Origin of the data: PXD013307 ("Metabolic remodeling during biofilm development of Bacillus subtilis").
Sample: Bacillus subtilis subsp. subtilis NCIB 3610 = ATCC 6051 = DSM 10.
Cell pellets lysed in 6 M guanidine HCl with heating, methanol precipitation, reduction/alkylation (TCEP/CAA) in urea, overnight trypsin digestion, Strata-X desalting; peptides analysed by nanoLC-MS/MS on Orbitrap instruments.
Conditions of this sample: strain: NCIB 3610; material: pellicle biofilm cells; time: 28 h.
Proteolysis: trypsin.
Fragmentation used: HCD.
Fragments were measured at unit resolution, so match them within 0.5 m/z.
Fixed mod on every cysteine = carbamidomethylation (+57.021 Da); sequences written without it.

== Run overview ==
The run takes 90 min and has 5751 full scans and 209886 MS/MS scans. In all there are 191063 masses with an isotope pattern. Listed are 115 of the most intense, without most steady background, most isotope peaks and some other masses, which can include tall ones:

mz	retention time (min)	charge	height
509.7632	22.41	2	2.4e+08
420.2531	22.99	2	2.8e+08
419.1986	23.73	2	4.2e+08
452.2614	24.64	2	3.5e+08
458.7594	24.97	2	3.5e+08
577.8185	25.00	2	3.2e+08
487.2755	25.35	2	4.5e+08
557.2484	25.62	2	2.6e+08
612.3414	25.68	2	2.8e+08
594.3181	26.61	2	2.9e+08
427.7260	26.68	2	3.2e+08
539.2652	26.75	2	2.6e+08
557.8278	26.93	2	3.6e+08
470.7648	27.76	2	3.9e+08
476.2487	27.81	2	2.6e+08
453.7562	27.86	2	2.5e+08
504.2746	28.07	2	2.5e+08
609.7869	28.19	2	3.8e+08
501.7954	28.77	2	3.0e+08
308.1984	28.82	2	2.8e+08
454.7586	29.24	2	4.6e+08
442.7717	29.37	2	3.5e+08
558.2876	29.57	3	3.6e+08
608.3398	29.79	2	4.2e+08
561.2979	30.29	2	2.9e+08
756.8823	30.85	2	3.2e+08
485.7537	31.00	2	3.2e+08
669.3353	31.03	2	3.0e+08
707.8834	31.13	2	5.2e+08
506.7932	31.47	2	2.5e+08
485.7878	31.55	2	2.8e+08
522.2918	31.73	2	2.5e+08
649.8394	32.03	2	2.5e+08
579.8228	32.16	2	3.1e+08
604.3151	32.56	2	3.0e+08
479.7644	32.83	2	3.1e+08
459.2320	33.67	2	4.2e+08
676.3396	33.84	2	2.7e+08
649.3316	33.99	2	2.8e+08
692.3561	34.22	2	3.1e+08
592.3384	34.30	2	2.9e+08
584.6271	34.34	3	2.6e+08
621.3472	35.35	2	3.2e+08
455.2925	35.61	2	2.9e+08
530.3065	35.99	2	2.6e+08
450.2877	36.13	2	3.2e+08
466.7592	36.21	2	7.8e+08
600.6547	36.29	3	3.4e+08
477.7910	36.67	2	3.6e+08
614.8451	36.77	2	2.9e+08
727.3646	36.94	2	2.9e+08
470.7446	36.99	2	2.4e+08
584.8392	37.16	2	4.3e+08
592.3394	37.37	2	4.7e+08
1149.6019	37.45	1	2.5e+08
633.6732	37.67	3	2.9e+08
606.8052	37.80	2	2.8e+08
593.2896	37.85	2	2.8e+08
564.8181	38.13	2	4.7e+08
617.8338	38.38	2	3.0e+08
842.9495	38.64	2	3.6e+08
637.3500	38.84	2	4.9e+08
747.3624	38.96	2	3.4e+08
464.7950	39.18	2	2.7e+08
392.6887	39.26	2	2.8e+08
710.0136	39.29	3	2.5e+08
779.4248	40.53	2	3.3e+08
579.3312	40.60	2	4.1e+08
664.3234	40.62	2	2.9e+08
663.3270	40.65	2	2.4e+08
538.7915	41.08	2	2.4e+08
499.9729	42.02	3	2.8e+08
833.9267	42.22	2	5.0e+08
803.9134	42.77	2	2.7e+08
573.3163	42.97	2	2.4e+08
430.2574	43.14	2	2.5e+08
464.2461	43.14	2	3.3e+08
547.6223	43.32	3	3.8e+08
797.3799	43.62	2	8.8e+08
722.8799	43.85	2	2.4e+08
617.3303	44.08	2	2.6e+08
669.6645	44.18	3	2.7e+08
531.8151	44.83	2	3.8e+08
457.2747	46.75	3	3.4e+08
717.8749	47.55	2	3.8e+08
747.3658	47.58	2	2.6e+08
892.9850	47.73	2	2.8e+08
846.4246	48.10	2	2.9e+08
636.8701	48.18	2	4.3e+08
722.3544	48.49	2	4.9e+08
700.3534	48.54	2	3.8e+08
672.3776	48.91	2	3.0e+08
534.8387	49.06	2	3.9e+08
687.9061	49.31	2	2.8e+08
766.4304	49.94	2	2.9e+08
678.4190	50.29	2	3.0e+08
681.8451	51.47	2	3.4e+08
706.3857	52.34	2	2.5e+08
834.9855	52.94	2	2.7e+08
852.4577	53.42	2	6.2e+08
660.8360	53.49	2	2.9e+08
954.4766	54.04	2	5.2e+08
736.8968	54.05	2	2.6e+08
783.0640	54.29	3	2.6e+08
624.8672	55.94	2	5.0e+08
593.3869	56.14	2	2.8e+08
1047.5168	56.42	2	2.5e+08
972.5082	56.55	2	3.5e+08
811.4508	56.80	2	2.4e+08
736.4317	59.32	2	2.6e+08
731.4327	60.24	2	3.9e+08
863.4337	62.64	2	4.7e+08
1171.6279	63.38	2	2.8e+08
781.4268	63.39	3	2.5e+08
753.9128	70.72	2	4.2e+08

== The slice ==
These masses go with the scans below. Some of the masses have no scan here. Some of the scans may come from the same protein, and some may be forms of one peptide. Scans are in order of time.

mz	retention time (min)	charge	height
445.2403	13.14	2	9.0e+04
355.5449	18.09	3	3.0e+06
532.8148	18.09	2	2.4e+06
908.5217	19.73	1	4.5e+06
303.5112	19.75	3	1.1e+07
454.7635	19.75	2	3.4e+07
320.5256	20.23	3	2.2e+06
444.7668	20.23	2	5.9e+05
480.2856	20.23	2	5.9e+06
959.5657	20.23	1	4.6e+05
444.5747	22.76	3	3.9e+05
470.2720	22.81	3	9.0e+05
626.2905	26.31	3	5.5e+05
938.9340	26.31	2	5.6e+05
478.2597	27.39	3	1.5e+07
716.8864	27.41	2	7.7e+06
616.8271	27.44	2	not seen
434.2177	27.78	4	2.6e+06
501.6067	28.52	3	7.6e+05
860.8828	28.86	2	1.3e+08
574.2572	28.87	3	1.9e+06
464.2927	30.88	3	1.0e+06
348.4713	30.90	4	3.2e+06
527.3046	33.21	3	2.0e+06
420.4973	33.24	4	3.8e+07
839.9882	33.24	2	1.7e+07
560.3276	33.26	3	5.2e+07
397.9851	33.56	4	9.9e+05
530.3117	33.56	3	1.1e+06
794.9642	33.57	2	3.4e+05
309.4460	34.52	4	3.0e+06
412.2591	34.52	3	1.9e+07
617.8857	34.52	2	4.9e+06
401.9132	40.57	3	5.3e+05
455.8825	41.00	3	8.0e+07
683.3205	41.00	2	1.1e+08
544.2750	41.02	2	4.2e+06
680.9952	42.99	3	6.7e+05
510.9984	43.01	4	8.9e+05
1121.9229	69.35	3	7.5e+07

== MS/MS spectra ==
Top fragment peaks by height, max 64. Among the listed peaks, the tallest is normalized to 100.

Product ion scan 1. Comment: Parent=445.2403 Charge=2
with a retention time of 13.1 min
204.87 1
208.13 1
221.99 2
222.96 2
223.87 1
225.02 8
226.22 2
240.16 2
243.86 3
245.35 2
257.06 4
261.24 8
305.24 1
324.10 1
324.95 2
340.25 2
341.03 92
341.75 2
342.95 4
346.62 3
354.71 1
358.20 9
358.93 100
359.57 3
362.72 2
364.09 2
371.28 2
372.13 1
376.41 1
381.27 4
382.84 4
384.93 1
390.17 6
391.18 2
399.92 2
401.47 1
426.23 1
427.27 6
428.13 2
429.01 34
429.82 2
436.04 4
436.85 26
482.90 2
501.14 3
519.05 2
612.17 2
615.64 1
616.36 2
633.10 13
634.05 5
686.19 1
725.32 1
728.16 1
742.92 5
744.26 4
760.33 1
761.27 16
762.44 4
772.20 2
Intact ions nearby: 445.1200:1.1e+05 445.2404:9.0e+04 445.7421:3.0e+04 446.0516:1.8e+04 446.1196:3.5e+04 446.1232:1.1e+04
Top hit: KKNEEGGK
Conf.: 0.99
Protein: Small ribosomal subunit protein uS3 (rpsC, P21465)
What each peak is: 257.06 b2; 261.24 y3; 381.27 y7^2; 390.17 y4; 391.18 y4+i; 501.14 y5-18; 633.10 y6; 634.05 y6+i; 744.26 y7-17; 761.27 y7; 762.44 y7+i

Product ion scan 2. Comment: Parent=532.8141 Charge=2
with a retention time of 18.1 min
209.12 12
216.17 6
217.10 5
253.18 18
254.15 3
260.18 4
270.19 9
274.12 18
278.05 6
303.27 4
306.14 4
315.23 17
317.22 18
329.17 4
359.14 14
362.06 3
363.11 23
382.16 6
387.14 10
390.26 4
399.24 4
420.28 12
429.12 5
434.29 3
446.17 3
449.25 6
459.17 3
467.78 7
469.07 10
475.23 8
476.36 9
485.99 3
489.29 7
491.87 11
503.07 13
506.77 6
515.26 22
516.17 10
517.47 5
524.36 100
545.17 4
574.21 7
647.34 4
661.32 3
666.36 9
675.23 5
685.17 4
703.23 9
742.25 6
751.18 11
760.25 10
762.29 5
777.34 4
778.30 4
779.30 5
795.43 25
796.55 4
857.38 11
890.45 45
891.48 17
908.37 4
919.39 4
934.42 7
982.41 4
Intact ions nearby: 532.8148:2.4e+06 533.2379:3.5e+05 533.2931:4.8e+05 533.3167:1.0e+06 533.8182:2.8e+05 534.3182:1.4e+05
Top hit: IREYISKR
Conf.: 0.99
Protein: Small ribosomal subunit protein uS3 (rpsC, P21465)
What each peak is: 253.18 b2-17; 270.19 b2; 303.27 y2; 382.16 b3-17; 390.26 y3; 399.24 b3; 476.36 y7^2; 545.17 b4-17; 647.34 a5; 666.36 y5; 762.29 b6; 777.34 y6-18; 795.43 y6; 796.55 y6+i; 890.45 b7; 891.48 b7+i; 934.42 y7-17

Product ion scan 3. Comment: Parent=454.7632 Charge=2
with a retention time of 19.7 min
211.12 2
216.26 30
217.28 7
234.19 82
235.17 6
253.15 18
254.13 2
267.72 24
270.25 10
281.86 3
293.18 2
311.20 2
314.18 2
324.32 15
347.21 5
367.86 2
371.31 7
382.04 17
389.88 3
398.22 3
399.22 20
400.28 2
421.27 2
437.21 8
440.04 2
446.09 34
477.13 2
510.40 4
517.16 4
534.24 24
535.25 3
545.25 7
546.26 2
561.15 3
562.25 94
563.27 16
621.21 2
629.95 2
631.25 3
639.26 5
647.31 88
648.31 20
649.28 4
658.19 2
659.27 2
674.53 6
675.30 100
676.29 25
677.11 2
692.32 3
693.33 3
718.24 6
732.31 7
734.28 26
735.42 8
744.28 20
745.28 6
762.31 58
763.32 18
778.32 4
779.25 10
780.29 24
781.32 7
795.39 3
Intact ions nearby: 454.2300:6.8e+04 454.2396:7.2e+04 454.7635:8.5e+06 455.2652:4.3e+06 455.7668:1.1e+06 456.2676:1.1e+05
Relative to scan 2, the neutral mass is about 156.10 Da lighter. Recurring here: scan 2's b2, b3 and b6. Moved by the same mass: scan 2's y3 to 234.19 (y2 here), y5 to 510.40 (y4 here), y6 to 639.26 (y5 here).
Top hit: IREYISK
Conf.: 0.99
Protein: Small ribosomal subunit protein uS3 (rpsC, P21465)
What each peak is: 234.19 y2; 253.15 b2-17; 270.25 b2; 347.21 y3; 371.31 a3; 399.22 b3; 400.28 b3+i; 446.09 p-18^2; 510.40 y4; 534.24 a4; 545.25 b4-17; 546.26 b4-17+i; 562.25 b4; 563.27 b4+i; 621.21 y5-18; 639.26 y5; 675.30 b5; 676.29 b5+i; 744.28 b6-18; 762.31 b6; 763.32 b6+i; 795.39 y6

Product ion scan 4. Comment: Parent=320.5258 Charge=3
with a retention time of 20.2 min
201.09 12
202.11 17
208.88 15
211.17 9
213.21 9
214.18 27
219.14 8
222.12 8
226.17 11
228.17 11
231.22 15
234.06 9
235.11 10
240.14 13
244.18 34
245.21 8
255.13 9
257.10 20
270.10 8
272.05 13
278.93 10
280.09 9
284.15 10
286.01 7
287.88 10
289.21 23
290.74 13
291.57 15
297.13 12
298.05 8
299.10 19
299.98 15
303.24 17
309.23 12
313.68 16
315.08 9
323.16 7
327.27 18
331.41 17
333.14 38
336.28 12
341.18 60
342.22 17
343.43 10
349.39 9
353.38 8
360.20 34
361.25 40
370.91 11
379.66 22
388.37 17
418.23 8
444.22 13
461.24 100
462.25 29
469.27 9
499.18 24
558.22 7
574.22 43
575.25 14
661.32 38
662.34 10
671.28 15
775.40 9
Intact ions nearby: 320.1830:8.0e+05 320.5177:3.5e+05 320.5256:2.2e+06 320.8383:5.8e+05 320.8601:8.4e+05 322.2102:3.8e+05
Top hit: ALNSLTGKR
Conf.: 0.99
Protein: Small ribosomal subunit protein uS3 (rpsC, P21465)
What each peak is: 222.12 y4-18^2; 231.22 y4^2; 286.01 y2-17; 287.88 y5^2; 299.10 b3; 303.24 y2; 323.16 y6-17^2; 331.41 y6^2; 360.20 y3; 388.37 y7^2; 461.24 y4; 462.25 y4+i; 499.18 b5; 574.22 y5; 575.25 y5+i; 661.32 y6; 662.34 y6+i; 775.40 y7

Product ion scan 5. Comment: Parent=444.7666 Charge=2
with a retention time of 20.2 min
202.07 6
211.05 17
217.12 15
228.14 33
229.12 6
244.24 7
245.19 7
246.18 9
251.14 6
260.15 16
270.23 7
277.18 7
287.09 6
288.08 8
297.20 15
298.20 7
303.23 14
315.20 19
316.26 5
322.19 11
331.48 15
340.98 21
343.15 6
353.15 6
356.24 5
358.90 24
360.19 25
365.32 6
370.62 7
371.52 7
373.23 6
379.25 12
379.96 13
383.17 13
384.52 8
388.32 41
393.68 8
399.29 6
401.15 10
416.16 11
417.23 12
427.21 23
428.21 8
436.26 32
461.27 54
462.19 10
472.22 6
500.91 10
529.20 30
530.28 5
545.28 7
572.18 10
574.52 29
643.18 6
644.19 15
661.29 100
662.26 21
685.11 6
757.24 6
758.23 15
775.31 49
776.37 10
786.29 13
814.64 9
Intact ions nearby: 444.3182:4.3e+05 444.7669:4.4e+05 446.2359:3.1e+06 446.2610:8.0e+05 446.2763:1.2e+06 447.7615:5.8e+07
Against scan 4, this peptide measures about 71.04 Da lighter. The two peak together, so the shorter may have broken off the longer in the ion source. Recurring here: that scan's y2, y3, y4, y6, y6^2, y7 and y7^2. Moved by the same mass: scan 4's b3 to 228.14 (b2 here).
Top hit: LNSLTGKR
Conf.: 0.99
Protein: Small ribosomal subunit protein uS3 (rpsC, P21465)
What each peak is: 211.05 b2-17; 228.14 b2; 287.09 a3; 297.20 b3-18; 303.23 y2; 315.20 b3; 331.48 y6^2; 343.15 y3-17; 360.19 y3; 388.32 y7^2; 461.27 y4; 462.19 y4+i; 529.20 b5; 530.28 b5+i; 661.29 y6; 662.26 y6+i; 775.31 y7; 776.37 y7+i

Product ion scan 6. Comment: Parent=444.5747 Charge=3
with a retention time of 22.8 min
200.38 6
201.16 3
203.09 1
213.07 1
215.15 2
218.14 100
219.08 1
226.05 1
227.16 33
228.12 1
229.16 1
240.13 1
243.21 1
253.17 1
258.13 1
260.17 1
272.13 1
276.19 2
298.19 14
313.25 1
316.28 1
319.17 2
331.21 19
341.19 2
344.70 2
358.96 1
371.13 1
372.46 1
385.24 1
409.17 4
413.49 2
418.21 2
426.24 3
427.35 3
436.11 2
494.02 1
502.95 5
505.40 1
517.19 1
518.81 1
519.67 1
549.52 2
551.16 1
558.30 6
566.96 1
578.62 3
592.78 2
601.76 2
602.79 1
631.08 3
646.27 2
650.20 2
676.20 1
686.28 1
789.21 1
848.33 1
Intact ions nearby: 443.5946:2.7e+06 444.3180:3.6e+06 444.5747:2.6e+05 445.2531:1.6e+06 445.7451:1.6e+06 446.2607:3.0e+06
Top hit: AGAQGVK[Butyryl]TMVSGR
Conf.: 0.30
Runners-up: anything else (prob. 0.70)
Protein: Small ribosomal subunit protein uS3 (rpsC, P21465), if the peptide is right
What each peak is: 502.95 y9^2; 631.08 y12^2

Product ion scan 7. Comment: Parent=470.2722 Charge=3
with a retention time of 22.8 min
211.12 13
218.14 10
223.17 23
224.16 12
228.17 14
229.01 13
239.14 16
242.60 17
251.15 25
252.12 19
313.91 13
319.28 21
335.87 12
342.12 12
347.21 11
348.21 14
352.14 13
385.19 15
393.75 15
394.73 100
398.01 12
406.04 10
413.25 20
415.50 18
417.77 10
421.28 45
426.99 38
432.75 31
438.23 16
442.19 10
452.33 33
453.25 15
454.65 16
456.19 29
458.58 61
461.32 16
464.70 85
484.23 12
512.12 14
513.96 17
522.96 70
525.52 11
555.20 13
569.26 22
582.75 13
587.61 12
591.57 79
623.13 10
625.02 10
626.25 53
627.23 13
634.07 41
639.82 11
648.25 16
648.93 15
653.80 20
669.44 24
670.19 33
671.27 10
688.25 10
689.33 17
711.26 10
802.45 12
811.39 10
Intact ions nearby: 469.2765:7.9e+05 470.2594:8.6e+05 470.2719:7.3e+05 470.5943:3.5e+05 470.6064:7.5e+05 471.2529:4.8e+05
Top hit: AANRVNITIHTAK
Conf.: 0.99
Protein: Small ribosomal subunit protein uS3 (rpsC, P21465)
What each peak is: 218.14 y2; 313.91 b6^2; 319.28 y3; 335.87 y6^2; 413.25 b4; 438.23 y4-18; 456.19 y4; 512.12 b5; 569.26 y5; 626.25 b6; 627.23 b6+i; 634.07 y11^2; 669.44 y12^2; 670.19 y6; 671.27 y6+i

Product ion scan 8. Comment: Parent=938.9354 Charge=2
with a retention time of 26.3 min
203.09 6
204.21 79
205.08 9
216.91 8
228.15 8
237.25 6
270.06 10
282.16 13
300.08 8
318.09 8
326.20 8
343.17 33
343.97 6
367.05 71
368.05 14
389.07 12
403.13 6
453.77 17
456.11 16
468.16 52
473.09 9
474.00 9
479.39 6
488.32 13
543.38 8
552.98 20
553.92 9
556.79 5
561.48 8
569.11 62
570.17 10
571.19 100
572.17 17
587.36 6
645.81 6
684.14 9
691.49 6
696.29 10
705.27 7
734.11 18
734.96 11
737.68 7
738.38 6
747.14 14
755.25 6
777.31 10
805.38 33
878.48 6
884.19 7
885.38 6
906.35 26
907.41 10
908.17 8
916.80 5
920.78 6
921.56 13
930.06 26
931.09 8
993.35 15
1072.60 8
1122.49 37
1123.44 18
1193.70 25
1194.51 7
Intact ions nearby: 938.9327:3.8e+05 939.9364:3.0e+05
Top hit: RADIDYATSEADTTYGK
Conf.: 0.99
Protein: Small ribosomal subunit protein uS3 (rpsC, P21465)
What each peak is: 204.21 y2; 228.15 b2; 326.20 b3-17; 343.17 b3; 367.05 y3; 368.05 y3+i; 453.77 b8^2; 456.11 b4; 468.16 y4; 569.11 y5; 570.17 y5+i; 571.19 b5; 572.17 b5+i; 684.14 y6; 705.27 b13^2; 734.11 b6; 734.96 b6+i; 738.38 y7-17; 755.25 y7; 777.31 a7; 805.38 b7; 878.48 a8; 884.19 y8; 906.35 b8; 907.41 b8+i; 930.06 p-18^2; 993.35 b9; 1072.60 y10; 1122.49 b10; 1123.44 b10+i; 1193.70 b11; 1194.51 b11+i

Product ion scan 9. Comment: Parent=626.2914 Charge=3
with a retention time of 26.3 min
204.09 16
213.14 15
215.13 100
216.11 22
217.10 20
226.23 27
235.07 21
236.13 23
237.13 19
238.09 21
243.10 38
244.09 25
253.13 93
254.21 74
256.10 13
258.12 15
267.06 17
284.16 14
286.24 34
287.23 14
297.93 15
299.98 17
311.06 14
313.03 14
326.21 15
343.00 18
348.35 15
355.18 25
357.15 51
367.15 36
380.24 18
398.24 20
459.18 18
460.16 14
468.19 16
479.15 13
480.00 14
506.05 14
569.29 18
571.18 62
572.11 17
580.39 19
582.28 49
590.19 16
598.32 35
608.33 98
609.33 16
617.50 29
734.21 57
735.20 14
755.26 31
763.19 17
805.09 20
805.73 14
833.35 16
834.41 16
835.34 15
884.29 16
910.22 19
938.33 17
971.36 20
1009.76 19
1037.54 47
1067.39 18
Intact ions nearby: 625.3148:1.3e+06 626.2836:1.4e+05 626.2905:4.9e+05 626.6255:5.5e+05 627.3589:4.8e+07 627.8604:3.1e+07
The same neutral mass as scan 8, in a different charge state and at about the same time. Shared peaks include scan 8's b5, b6, y2, y3, y4, y5, y7 and y8.
Top hit: RADIDYATSEADTTYGK
Conf.: 0.99
Protein: Small ribosomal subunit protein uS3 (rpsC, P21465)
What each peak is: 204.09 y2; 286.24 b5^2; 343.00 b3; 367.15 y3; 468.19 y4; 569.29 y5; 571.18 b5; 734.21 b6; 735.20 b6+i; 755.26 y7; 884.29 y8; 971.36 y9

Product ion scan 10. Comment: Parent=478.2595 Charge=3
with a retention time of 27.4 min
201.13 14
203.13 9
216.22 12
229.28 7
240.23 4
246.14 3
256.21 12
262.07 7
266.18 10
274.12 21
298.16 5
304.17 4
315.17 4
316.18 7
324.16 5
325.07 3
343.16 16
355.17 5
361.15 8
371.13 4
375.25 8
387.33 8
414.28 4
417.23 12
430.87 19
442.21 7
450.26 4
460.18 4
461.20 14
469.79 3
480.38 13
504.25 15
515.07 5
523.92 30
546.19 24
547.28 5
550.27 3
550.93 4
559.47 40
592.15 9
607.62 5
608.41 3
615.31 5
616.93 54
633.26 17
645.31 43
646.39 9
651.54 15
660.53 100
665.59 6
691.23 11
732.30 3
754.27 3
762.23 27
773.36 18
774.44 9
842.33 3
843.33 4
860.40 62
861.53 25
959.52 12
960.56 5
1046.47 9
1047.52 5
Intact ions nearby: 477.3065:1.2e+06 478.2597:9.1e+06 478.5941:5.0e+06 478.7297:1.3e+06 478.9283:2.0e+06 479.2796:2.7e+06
Top hit: LSDASVSKVEIER
Conf.: 0.99
Protein: Small ribosomal subunit protein uS3 (rpsC, P21465)
What each peak is: 201.13 b2; 298.16 b3-18; 304.17 y2; 316.18 b3; 387.33 y6^2; 417.23 y3; 430.87 y7^2; 480.38 y8^2; 523.92 y9^2; 546.19 y4; 547.28 y4+i; 559.47 y10^2; 616.93 y11^2; 645.31 y5; 646.39 y5+i; 651.54 y12-18^2; 660.53 y12^2; 773.36 y6; 774.44 y6+i; 860.40 y7; 861.53 y7+i; 959.52 y8; 960.56 y8+i; 1046.47 y9; 1047.52 y9+i

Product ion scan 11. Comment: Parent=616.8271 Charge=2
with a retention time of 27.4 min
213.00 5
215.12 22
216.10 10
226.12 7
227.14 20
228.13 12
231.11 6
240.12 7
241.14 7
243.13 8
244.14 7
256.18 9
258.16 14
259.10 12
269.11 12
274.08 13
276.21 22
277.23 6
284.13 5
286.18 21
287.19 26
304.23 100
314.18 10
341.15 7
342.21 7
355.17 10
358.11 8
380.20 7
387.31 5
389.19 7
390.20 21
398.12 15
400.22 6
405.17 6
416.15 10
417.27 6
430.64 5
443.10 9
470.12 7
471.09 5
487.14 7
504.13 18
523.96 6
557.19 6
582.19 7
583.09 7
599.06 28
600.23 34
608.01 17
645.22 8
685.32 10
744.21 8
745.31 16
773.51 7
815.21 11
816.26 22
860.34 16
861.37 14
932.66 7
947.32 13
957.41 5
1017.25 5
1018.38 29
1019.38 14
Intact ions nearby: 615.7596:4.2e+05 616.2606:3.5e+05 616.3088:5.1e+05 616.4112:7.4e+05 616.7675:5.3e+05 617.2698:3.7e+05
Compared with scan 10, the neutral mass is about 200.12 Da lighter. The peaks in common include that scan's y2, y5, y6, y6^2, y7, y7^2 and y9^2.
Top hit: DASVSKVEIER
Conf.: 0.99
Protein: Small ribosomal subunit protein uS3 (rpsC, P21465)
What each peak is: 256.18 b3-18; 274.08 b3; 304.23 y2; 355.17 b4-18; 387.31 y6^2; 430.64 y7^2; 523.96 y9^2; 608.01 p-18^2; 645.22 y5; 773.51 y6; 816.26 b8; 860.34 y7

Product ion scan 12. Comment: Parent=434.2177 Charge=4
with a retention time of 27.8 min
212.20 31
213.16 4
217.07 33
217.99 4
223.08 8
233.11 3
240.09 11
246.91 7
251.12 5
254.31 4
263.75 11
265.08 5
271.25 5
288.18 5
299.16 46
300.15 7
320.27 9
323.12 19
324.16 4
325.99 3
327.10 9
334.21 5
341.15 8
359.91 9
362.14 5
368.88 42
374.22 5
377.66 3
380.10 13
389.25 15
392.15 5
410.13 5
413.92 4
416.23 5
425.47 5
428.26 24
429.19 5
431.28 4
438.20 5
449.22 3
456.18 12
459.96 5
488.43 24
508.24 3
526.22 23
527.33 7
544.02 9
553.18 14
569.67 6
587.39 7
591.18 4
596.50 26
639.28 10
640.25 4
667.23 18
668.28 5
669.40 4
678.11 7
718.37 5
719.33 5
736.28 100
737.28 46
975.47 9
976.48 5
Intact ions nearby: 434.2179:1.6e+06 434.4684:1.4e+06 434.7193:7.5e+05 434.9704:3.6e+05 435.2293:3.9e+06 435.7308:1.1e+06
Top hit: SEYYSEGT[Dehydrated]VPLHTLR
Conf.: 0.85
Runners-up: anything else (prob. 0.15)
Protein: Small ribosomal subunit protein uS3 (rpsC, P21465)
What each peak is: 217.07 b2; 263.75 y4^2; 288.18 y2; 320.27 y5^2; 368.88 y10^3 or y6^2; 380.10 b3; 389.25 y3; 488.43 y9^2; 508.24 y4-18; 526.22 y4; 527.33 y4+i; 553.18 y10^2; 596.50 y11^2; 639.28 y5; 640.25 y5+i; 718.37 y6-18; 719.33 y6-17; 736.28 y6; 737.28 y6+i; 975.47 y9; 976.48 y9+i

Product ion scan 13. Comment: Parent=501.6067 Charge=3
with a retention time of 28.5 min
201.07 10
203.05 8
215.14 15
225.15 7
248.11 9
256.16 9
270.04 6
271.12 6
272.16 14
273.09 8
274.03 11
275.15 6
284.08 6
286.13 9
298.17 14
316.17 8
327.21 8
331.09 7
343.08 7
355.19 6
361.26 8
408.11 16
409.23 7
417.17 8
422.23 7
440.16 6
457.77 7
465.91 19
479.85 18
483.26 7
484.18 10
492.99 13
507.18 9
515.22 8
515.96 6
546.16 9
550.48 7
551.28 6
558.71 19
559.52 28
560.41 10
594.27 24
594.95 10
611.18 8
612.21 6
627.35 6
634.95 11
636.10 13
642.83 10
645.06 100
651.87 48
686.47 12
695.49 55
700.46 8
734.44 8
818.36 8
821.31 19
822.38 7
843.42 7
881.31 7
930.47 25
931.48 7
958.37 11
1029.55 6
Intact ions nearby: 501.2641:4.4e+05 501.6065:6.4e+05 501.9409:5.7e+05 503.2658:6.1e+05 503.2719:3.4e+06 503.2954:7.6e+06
Compared with scan 10, this peptide measures about 70.04 Da heavier. Shared peaks include that scan's b2, b3, y3, y4 and y5. Shifted by that mass, divided by the ion's charge: scan 10's y6 to 843.42, y6^2 to 422.23, y7 to 930.47, y7^2 to 465.91, y8 to 1029.55.
Top hit: LSDASVSK[Butyryl]VEIER
Conf.: 0.80
Runners-up: anything else (prob. 0.20)
Protein: Small ribosomal subunit protein uS3 (rpsC, P21465), if the peptide is right
What each peak is: 201.07 b2; 286.13 y2-18; 298.17 b3-18; 316.17 b3; 417.17 y3; 422.23 y6^2; 465.91 y7^2; 515.22 y8^2; 546.16 y4; 558.71 y9^2; 594.27 y10^2; 627.35 y5-18; 642.83 y11-18^2; 645.06 y5; 651.87 y11^2; 686.47 y12-18^2; 695.49 y12^2; 843.42 y6; 930.47 y7; 931.48 y7+i; 1029.55 y8

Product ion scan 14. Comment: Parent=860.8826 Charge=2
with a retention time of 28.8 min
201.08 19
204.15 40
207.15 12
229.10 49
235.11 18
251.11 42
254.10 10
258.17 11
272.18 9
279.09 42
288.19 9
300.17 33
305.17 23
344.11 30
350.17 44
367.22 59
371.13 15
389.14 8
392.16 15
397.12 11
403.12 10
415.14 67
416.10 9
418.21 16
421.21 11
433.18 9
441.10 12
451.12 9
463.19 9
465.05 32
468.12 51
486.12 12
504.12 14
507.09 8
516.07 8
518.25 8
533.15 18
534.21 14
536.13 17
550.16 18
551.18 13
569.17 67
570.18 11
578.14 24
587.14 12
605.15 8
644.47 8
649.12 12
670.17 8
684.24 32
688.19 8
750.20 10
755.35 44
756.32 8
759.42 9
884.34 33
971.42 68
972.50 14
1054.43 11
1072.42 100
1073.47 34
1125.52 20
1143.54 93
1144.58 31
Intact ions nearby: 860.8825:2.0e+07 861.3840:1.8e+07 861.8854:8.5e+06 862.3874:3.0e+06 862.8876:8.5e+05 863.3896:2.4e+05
Relative to scan 9, this peptide measures about 156.10 Da lighter. Recurring here: that scan's y2, y3, y4, y5, y7, y8 and y9. Moved by the same mass: scan 9's b5 to 415.14 (b4 here), b6 to 578.14 (b5 here).
Top hit: ADIDYATSEADTTYGK
Conf.: 0.99
Protein: Small ribosomal subunit protein uS3 (rpsC, P21465)
What each peak is: 204.15 y2; 272.18 a3; 300.17 b3; 367.22 y3; 397.12 b4-18; 415.14 b4; 416.10 b4+i; 451.12 y4-17; 468.12 y4; 486.12 y9^2; 550.16 a5; 569.17 y5; 570.18 y5+i; 578.14 b5; 649.12 b6; 684.24 y6; 750.20 b7; 755.35 y7; 756.32 y7+i; 884.34 y8; 971.42 y9; 972.50 y9+i; 1054.43 y10-18; 1072.42 y10; 1073.47 y10+i; 1125.52 y11-18; 1143.54 y11; 1144.58 y11+i

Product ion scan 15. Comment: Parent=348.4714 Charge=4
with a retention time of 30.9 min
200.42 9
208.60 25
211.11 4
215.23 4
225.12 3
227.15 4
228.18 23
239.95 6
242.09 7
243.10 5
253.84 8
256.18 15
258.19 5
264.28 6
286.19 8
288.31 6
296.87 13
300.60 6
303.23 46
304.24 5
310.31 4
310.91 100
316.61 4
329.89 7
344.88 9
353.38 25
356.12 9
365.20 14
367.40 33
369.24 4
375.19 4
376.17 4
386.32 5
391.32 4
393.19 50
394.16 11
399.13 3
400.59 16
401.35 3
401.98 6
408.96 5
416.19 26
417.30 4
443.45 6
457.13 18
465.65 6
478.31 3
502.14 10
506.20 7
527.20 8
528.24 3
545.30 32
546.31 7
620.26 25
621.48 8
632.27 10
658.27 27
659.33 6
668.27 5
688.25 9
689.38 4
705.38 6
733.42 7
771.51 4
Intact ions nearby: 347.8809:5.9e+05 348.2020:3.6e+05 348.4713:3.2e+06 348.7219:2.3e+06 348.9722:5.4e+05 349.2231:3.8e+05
Top hit: RVHINILEIKR
Conf.: 0.99
Protein: Small ribosomal subunit protein uS3 (rpsC, P21465)
What each peak is: 208.60 y3^2; 228.18 a2; 253.84 b4^2; 256.18 b2; 303.23 y2; 310.91 b5^2; 365.20 a3; 367.40 b6^2; 375.19 b3-18; 386.32 y6^2; 393.19 b3; 394.16 b3+i; 416.19 y3; 417.30 y3+i; 506.20 b4; 527.20 y4-18; 545.30 y4; 546.31 y4+i; 620.26 b5; 658.27 y5; 659.33 y5+i; 733.42 b6; 771.51 y6

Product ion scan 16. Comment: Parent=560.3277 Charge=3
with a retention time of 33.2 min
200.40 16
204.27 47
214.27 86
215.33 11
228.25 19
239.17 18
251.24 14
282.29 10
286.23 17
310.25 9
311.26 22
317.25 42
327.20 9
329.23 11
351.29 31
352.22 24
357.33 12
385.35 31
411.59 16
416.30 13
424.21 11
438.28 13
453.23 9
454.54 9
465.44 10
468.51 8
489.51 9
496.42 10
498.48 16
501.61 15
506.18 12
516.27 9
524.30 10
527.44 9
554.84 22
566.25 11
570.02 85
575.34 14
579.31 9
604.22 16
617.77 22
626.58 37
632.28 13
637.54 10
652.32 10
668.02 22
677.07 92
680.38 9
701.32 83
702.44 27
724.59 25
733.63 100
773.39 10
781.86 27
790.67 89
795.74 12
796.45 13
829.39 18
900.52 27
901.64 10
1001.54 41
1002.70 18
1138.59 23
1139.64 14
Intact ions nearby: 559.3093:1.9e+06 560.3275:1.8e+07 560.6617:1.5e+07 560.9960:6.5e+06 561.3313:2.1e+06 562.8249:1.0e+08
Top hit: VNITIHTAKPGMVIGK
Conf.: 0.99
Protein: Small ribosomal subunit protein uS3 (rpsC, P21465)
What each peak is: 204.27 y2; 317.25 y3; 327.20 b3; 351.29 y7^2; 416.30 y4; 501.61 y10^2; 524.30 b5-17; 570.02 y11^2; 604.22 y6; 626.58 y12^2; 632.28 b12^2; 677.07 y13^2; 701.32 y7; 702.44 y7+i; 733.63 y14^2; 790.67 y15^2; 829.39 y8; 900.52 y9; 901.64 y9+i; 1001.54 y10; 1002.70 y10+i; 1138.59 y11; 1139.64 y11+i

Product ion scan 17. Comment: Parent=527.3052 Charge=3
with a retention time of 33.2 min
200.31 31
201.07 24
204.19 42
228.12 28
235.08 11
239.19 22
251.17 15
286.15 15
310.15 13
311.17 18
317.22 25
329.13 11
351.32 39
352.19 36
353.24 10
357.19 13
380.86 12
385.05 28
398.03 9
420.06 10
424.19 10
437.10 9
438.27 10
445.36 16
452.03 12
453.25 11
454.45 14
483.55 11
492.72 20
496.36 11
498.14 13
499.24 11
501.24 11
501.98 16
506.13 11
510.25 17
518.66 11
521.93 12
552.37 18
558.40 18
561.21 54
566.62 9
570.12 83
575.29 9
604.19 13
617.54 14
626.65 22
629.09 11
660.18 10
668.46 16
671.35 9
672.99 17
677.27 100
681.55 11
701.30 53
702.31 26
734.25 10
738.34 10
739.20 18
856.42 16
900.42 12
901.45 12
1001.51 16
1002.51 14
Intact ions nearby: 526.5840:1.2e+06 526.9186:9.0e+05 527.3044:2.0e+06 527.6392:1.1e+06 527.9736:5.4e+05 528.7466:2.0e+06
Against scan 16, the neutral mass is about 99.07 Da lighter. Recurring here: scan 16's y7, y7^2, y9, y10, y10^2, y11^2, y12^2 and y13^2. Moved by the same mass: scan 16's b3 to 228.12 (b2 here).
Top hit: NITIHTAKPGMVIGK
Conf.: 0.99
Protein: Small ribosomal subunit protein uS3 (rpsC, P21465)
What each peak is: 200.31 a2; 204.19 y2; 228.12 b2; 311.17 b3-18; 317.22 y3; 329.13 b3; 351.32 y7^2; 424.19 b4-18; 501.24 y10^2; 570.12 y11^2; 604.19 y6; 626.65 y12^2; 677.27 y13^2; 701.30 y7; 702.31 y7+i; 900.42 y9; 1001.51 y10

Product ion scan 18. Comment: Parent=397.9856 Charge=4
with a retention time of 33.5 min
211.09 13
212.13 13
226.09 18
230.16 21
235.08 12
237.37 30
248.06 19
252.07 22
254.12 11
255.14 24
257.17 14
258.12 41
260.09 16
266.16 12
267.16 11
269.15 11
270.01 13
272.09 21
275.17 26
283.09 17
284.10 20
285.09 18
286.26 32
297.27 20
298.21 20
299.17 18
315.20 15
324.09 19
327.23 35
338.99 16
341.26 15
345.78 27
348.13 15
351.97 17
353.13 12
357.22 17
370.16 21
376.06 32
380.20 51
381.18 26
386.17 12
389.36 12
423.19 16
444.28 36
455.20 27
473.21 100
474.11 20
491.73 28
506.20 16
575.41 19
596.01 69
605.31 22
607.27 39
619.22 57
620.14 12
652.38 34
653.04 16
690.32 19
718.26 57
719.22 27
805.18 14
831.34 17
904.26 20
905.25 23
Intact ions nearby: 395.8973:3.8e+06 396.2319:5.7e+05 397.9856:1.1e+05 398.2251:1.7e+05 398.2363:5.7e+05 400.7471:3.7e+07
Top hit: VWIYRGEVLPTKK
Conf.: 0.99
Protein: Small ribosomal subunit protein uS3 (rpsC, P21465)
What each peak is: 237.37 y4^2; 258.12 a2; 275.17 y2; 286.26 b2; 376.06 y3; 455.20 y4-18; 473.21 y4; 474.11 y4+i; 596.01 y10^2; 607.27 b10^2; 652.38 y11^2; 718.26 b5; 719.22 b5+i; 904.26 b7

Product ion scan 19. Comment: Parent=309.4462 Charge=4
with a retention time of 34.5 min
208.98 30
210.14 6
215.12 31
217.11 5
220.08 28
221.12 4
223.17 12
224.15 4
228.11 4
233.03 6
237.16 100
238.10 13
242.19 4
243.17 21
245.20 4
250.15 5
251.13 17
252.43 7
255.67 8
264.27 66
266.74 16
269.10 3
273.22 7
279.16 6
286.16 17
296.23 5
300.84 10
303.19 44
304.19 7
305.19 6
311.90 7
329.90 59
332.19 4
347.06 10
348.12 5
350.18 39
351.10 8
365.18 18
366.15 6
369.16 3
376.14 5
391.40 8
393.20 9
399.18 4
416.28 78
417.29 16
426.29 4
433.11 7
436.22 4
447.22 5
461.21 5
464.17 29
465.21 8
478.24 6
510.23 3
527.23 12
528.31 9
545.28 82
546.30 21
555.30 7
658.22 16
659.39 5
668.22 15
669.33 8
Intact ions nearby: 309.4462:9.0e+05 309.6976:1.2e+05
Relative to scan 15, this peptide measures about 156.10 Da lighter. The peaks in common include that scan's y2, y3 and y4. Shifted by that mass: that scan's b3 to 237.16 (b2 here), b4 to 350.18 (b3 here), b5 to 464.17 (b4 here).
Top hit: VHINILEIKR
Conf.: 0.99
Protein: Small ribosomal subunit protein uS3 (rpsC, P21465)
What each peak is: 237.16 b2; 286.16 y2-17; 303.19 y2; 329.90 y5^2; 332.19 b3-18; 350.18 b3; 351.10 b3+i; 416.28 y3; 417.29 y3+i; 447.22 b4-17; 464.17 b4; 465.21 b4+i; 545.28 y4; 546.30 y4+i

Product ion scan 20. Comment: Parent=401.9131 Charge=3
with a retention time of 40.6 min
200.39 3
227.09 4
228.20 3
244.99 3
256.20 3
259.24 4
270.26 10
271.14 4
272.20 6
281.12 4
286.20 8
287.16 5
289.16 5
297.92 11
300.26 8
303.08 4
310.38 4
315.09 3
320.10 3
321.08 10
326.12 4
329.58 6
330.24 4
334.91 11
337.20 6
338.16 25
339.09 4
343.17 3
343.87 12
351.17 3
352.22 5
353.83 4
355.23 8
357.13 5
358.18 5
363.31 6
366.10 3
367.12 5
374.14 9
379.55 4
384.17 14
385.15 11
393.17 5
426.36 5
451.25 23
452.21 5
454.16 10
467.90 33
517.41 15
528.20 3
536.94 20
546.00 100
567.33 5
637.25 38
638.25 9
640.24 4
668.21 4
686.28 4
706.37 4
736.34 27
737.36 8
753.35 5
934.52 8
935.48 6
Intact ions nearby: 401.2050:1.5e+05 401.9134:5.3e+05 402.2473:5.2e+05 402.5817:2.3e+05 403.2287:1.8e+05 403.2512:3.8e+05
Top hit: LGVK[Butyryl]VWIYR
Conf.: 0.85
Runners-up: anything else (prob. 0.15)
Protein: Small ribosomal subunit protein uS3 (rpsC, P21465)
What each peak is: 270.26 b3; 320.10 y2-18; 321.08 y2-17; 338.16 y2; 451.25 y3; 452.21 y3+i; 467.90 y6^2; 517.41 y7^2; 546.00 y8^2; 567.33 b5; 637.25 y4; 638.25 y4+i; 736.34 y5; 737.36 y5+i; 753.35 b6; 934.52 y6

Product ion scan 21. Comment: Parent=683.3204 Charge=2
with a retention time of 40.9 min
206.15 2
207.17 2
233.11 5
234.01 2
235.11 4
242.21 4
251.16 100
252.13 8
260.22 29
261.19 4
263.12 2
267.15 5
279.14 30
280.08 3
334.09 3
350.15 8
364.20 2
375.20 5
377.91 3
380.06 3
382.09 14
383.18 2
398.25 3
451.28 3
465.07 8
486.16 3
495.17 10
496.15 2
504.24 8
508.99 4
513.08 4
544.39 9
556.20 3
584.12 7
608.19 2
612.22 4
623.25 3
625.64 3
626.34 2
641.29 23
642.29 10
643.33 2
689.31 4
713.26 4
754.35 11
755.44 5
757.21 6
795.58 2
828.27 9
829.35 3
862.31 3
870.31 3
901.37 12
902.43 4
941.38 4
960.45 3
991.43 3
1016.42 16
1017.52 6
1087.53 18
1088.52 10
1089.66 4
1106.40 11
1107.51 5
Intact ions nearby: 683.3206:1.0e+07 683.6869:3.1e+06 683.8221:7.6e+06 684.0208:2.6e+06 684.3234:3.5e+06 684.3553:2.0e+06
Top hit: DYADFLHEDLK
Conf.: 0.99
Protein: Small ribosomal subunit protein uS3 (rpsC, P21465)
What each peak is: 242.21 y2-18; 251.16 a2; 260.22 y2; 279.14 b2; 350.15 b3; 375.20 y3; 451.28 y7^2; 465.07 b4; 486.16 y4-18; 504.24 y4; 544.39 y9^2; 612.22 b5; 623.25 y5-18; 641.29 y5; 642.29 y5+i; 754.35 y6; 755.44 y6+i; 862.31 b7; 901.37 y7; 902.43 y7+i; 991.43 b8; 1016.42 y8; 1017.52 y8+i; 1087.53 y9; 1088.52 y9+i; 1106.40 b9; 1107.51 b9+i

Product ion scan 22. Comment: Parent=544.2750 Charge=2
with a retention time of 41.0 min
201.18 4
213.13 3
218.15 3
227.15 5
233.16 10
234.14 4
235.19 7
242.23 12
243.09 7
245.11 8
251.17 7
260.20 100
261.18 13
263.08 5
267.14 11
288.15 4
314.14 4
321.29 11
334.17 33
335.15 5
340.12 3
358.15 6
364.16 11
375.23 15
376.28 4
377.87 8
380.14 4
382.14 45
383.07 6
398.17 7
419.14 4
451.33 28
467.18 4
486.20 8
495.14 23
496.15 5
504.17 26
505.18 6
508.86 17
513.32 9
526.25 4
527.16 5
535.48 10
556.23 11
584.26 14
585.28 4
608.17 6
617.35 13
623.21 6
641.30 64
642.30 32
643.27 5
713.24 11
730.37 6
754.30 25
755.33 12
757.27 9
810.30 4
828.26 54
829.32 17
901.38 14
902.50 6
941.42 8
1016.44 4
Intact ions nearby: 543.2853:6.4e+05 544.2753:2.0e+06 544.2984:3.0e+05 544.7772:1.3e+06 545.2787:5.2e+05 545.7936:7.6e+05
Compared with scan 21, the neutral mass is about 278.09 Da lighter. The two peak together, so the shorter may have broken off the longer in the ion source. The peaks in common include scan 21's y2, y3, y4, y5, y6, y7, y7^2 and y8. Moved by the same mass: scan 21's b5 to 334.17 (b3 here), b7 to 584.26 (b5 here), b8 to 713.24 (b6 here), b9 to 828.26 (b7 here).
Top hit: ADFLHEDLK
Conf.: 0.99
Protein: Small ribosomal subunit protein uS3 (rpsC, P21465)
What each peak is: 242.23 y2-18; 260.20 y2; 321.29 y5^2; 334.17 b3; 358.15 y3-17; 375.23 y3; 376.28 y3+i; 377.87 y6^2; 419.14 a4; 451.33 y7^2; 486.20 y4-18; 504.17 y4; 505.18 y4+i; 508.86 y8^2; 535.48 p-18^2; 556.23 a5; 584.26 b5; 585.28 b5+i; 623.21 y5-18; 641.30 y5; 642.30 y5+i; 713.24 b6; 754.30 y6; 755.33 y6+i; 810.30 b7-18; 828.26 b7; 829.32 b7+i; 901.38 y7; 902.50 y7+i; 941.42 b8; 1016.44 y8

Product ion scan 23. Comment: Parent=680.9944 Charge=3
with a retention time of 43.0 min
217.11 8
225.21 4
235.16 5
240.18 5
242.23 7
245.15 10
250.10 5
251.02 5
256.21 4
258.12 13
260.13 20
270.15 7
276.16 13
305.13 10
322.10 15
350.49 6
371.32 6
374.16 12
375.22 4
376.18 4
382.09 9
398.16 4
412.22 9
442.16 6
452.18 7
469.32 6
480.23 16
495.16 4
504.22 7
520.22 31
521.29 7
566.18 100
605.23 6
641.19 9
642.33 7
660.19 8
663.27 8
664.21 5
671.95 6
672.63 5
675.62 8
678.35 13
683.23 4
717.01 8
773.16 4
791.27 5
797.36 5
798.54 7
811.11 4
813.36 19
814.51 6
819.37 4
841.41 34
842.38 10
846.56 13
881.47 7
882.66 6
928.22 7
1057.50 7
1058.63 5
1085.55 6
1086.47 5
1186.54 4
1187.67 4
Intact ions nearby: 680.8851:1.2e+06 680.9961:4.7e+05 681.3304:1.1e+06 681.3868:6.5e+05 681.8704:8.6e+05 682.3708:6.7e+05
Relative to scan 21, this peptide measures about 675.34 Da heavier. Recurring here: scan 21's y2, y4 and y5.
Top hit: WYAGK[Butyryl]DYADFLHEDLK
Conf.: 0.85
Runners-up: anything else (prob. 0.15)
Protein: Small ribosomal subunit protein uS3 (rpsC, P21465)
What each peak is: 242.23 y2-18; 260.13 y2; 322.10 a2; 504.22 y4; 641.19 y5; 683.23 y11^2; 791.27 b6; 811.11 y13^2; 846.56 y14^2; 928.22 y15^2

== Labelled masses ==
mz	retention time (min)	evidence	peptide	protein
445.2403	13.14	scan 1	KKNEEGGK	rpsC
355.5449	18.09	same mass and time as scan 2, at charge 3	IREYISKR	rpsC
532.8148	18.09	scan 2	IREYISKR	rpsC
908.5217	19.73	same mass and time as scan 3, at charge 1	IREYISK	rpsC
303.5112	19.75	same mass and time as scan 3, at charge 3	IREYISK	rpsC
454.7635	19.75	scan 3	IREYISK	rpsC
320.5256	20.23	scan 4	ALNSLTGKR	rpsC
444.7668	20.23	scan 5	LNSLTGKR	rpsC
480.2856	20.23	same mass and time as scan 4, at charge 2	ALNSLTGKR	rpsC
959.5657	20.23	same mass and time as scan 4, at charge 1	ALNSLTGKR	rpsC
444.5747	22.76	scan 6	AGAQGVK[Butyryl]TMVSGR (only a guess)	rpsC, if the peptide is right
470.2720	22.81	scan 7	AANRVNITIHTAK	rpsC
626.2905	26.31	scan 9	RADIDYATSEADTTYGK	rpsC
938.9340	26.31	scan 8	RADIDYATSEADTTYGK	rpsC
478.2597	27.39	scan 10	LSDASVSKVEIER	rpsC
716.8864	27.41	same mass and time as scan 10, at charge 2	LSDASVSKVEIER	rpsC
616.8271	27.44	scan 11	DASVSKVEIER	rpsC
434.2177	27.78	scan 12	SEYYSEGT[Dehydrated]VPLHTLR	rpsC
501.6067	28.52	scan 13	LSDASVSK[Butyryl]VEIER (uncertain)	rpsC, if the peptide is right
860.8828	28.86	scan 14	ADIDYATSEADTTYGK	rpsC
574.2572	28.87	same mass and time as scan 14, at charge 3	ADIDYATSEADTTYGK	rpsC
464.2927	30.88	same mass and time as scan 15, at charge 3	RVHINILEIKR	rpsC
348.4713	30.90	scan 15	RVHINILEIKR	rpsC
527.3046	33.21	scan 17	NITIHTAKPGMVIGK	rpsC
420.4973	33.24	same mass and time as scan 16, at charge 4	VNITIHTAKPGMVIGK	rpsC
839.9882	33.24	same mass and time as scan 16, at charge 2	VNITIHTAKPGMVIGK	rpsC
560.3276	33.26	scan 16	VNITIHTAKPGMVIGK	rpsC
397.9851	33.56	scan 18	VWIYRGEVLPTKK	rpsC
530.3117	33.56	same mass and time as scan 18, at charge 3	VWIYRGEVLPTKK	rpsC
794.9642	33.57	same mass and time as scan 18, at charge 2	VWIYRGEVLPTKK	rpsC
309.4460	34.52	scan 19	VHINILEIKR	rpsC
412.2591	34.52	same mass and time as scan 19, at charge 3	VHINILEIKR	rpsC
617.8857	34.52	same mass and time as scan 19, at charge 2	VHINILEIKR	rpsC
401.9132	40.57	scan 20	LGVK[Butyryl]VWIYR	rpsC
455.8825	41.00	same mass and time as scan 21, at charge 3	DYADFLHEDLK	rpsC
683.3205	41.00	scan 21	DYADFLHEDLK	rpsC
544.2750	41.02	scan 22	ADFLHEDLK	rpsC
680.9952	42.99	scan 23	WYAGK[Butyryl]DYADFLHEDLK	rpsC
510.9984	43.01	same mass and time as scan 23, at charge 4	WYAGK[Butyryl]DYADFLHEDLK	rpsC
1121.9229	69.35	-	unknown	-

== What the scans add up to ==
- Scans 1, 2, 3, 4, 5, 7, 8, 9, 10, 11, 12, 14, 15, 16, 17, 18, 19, 20, 21, 22 and 23: 20 peptides of Small ribosomal subunit protein uS3 (rpsC, P21465). These scans cover residues 22-78, 89-107 and 164-218 of its 218 residues. Scans 6 and 13 may belong here too.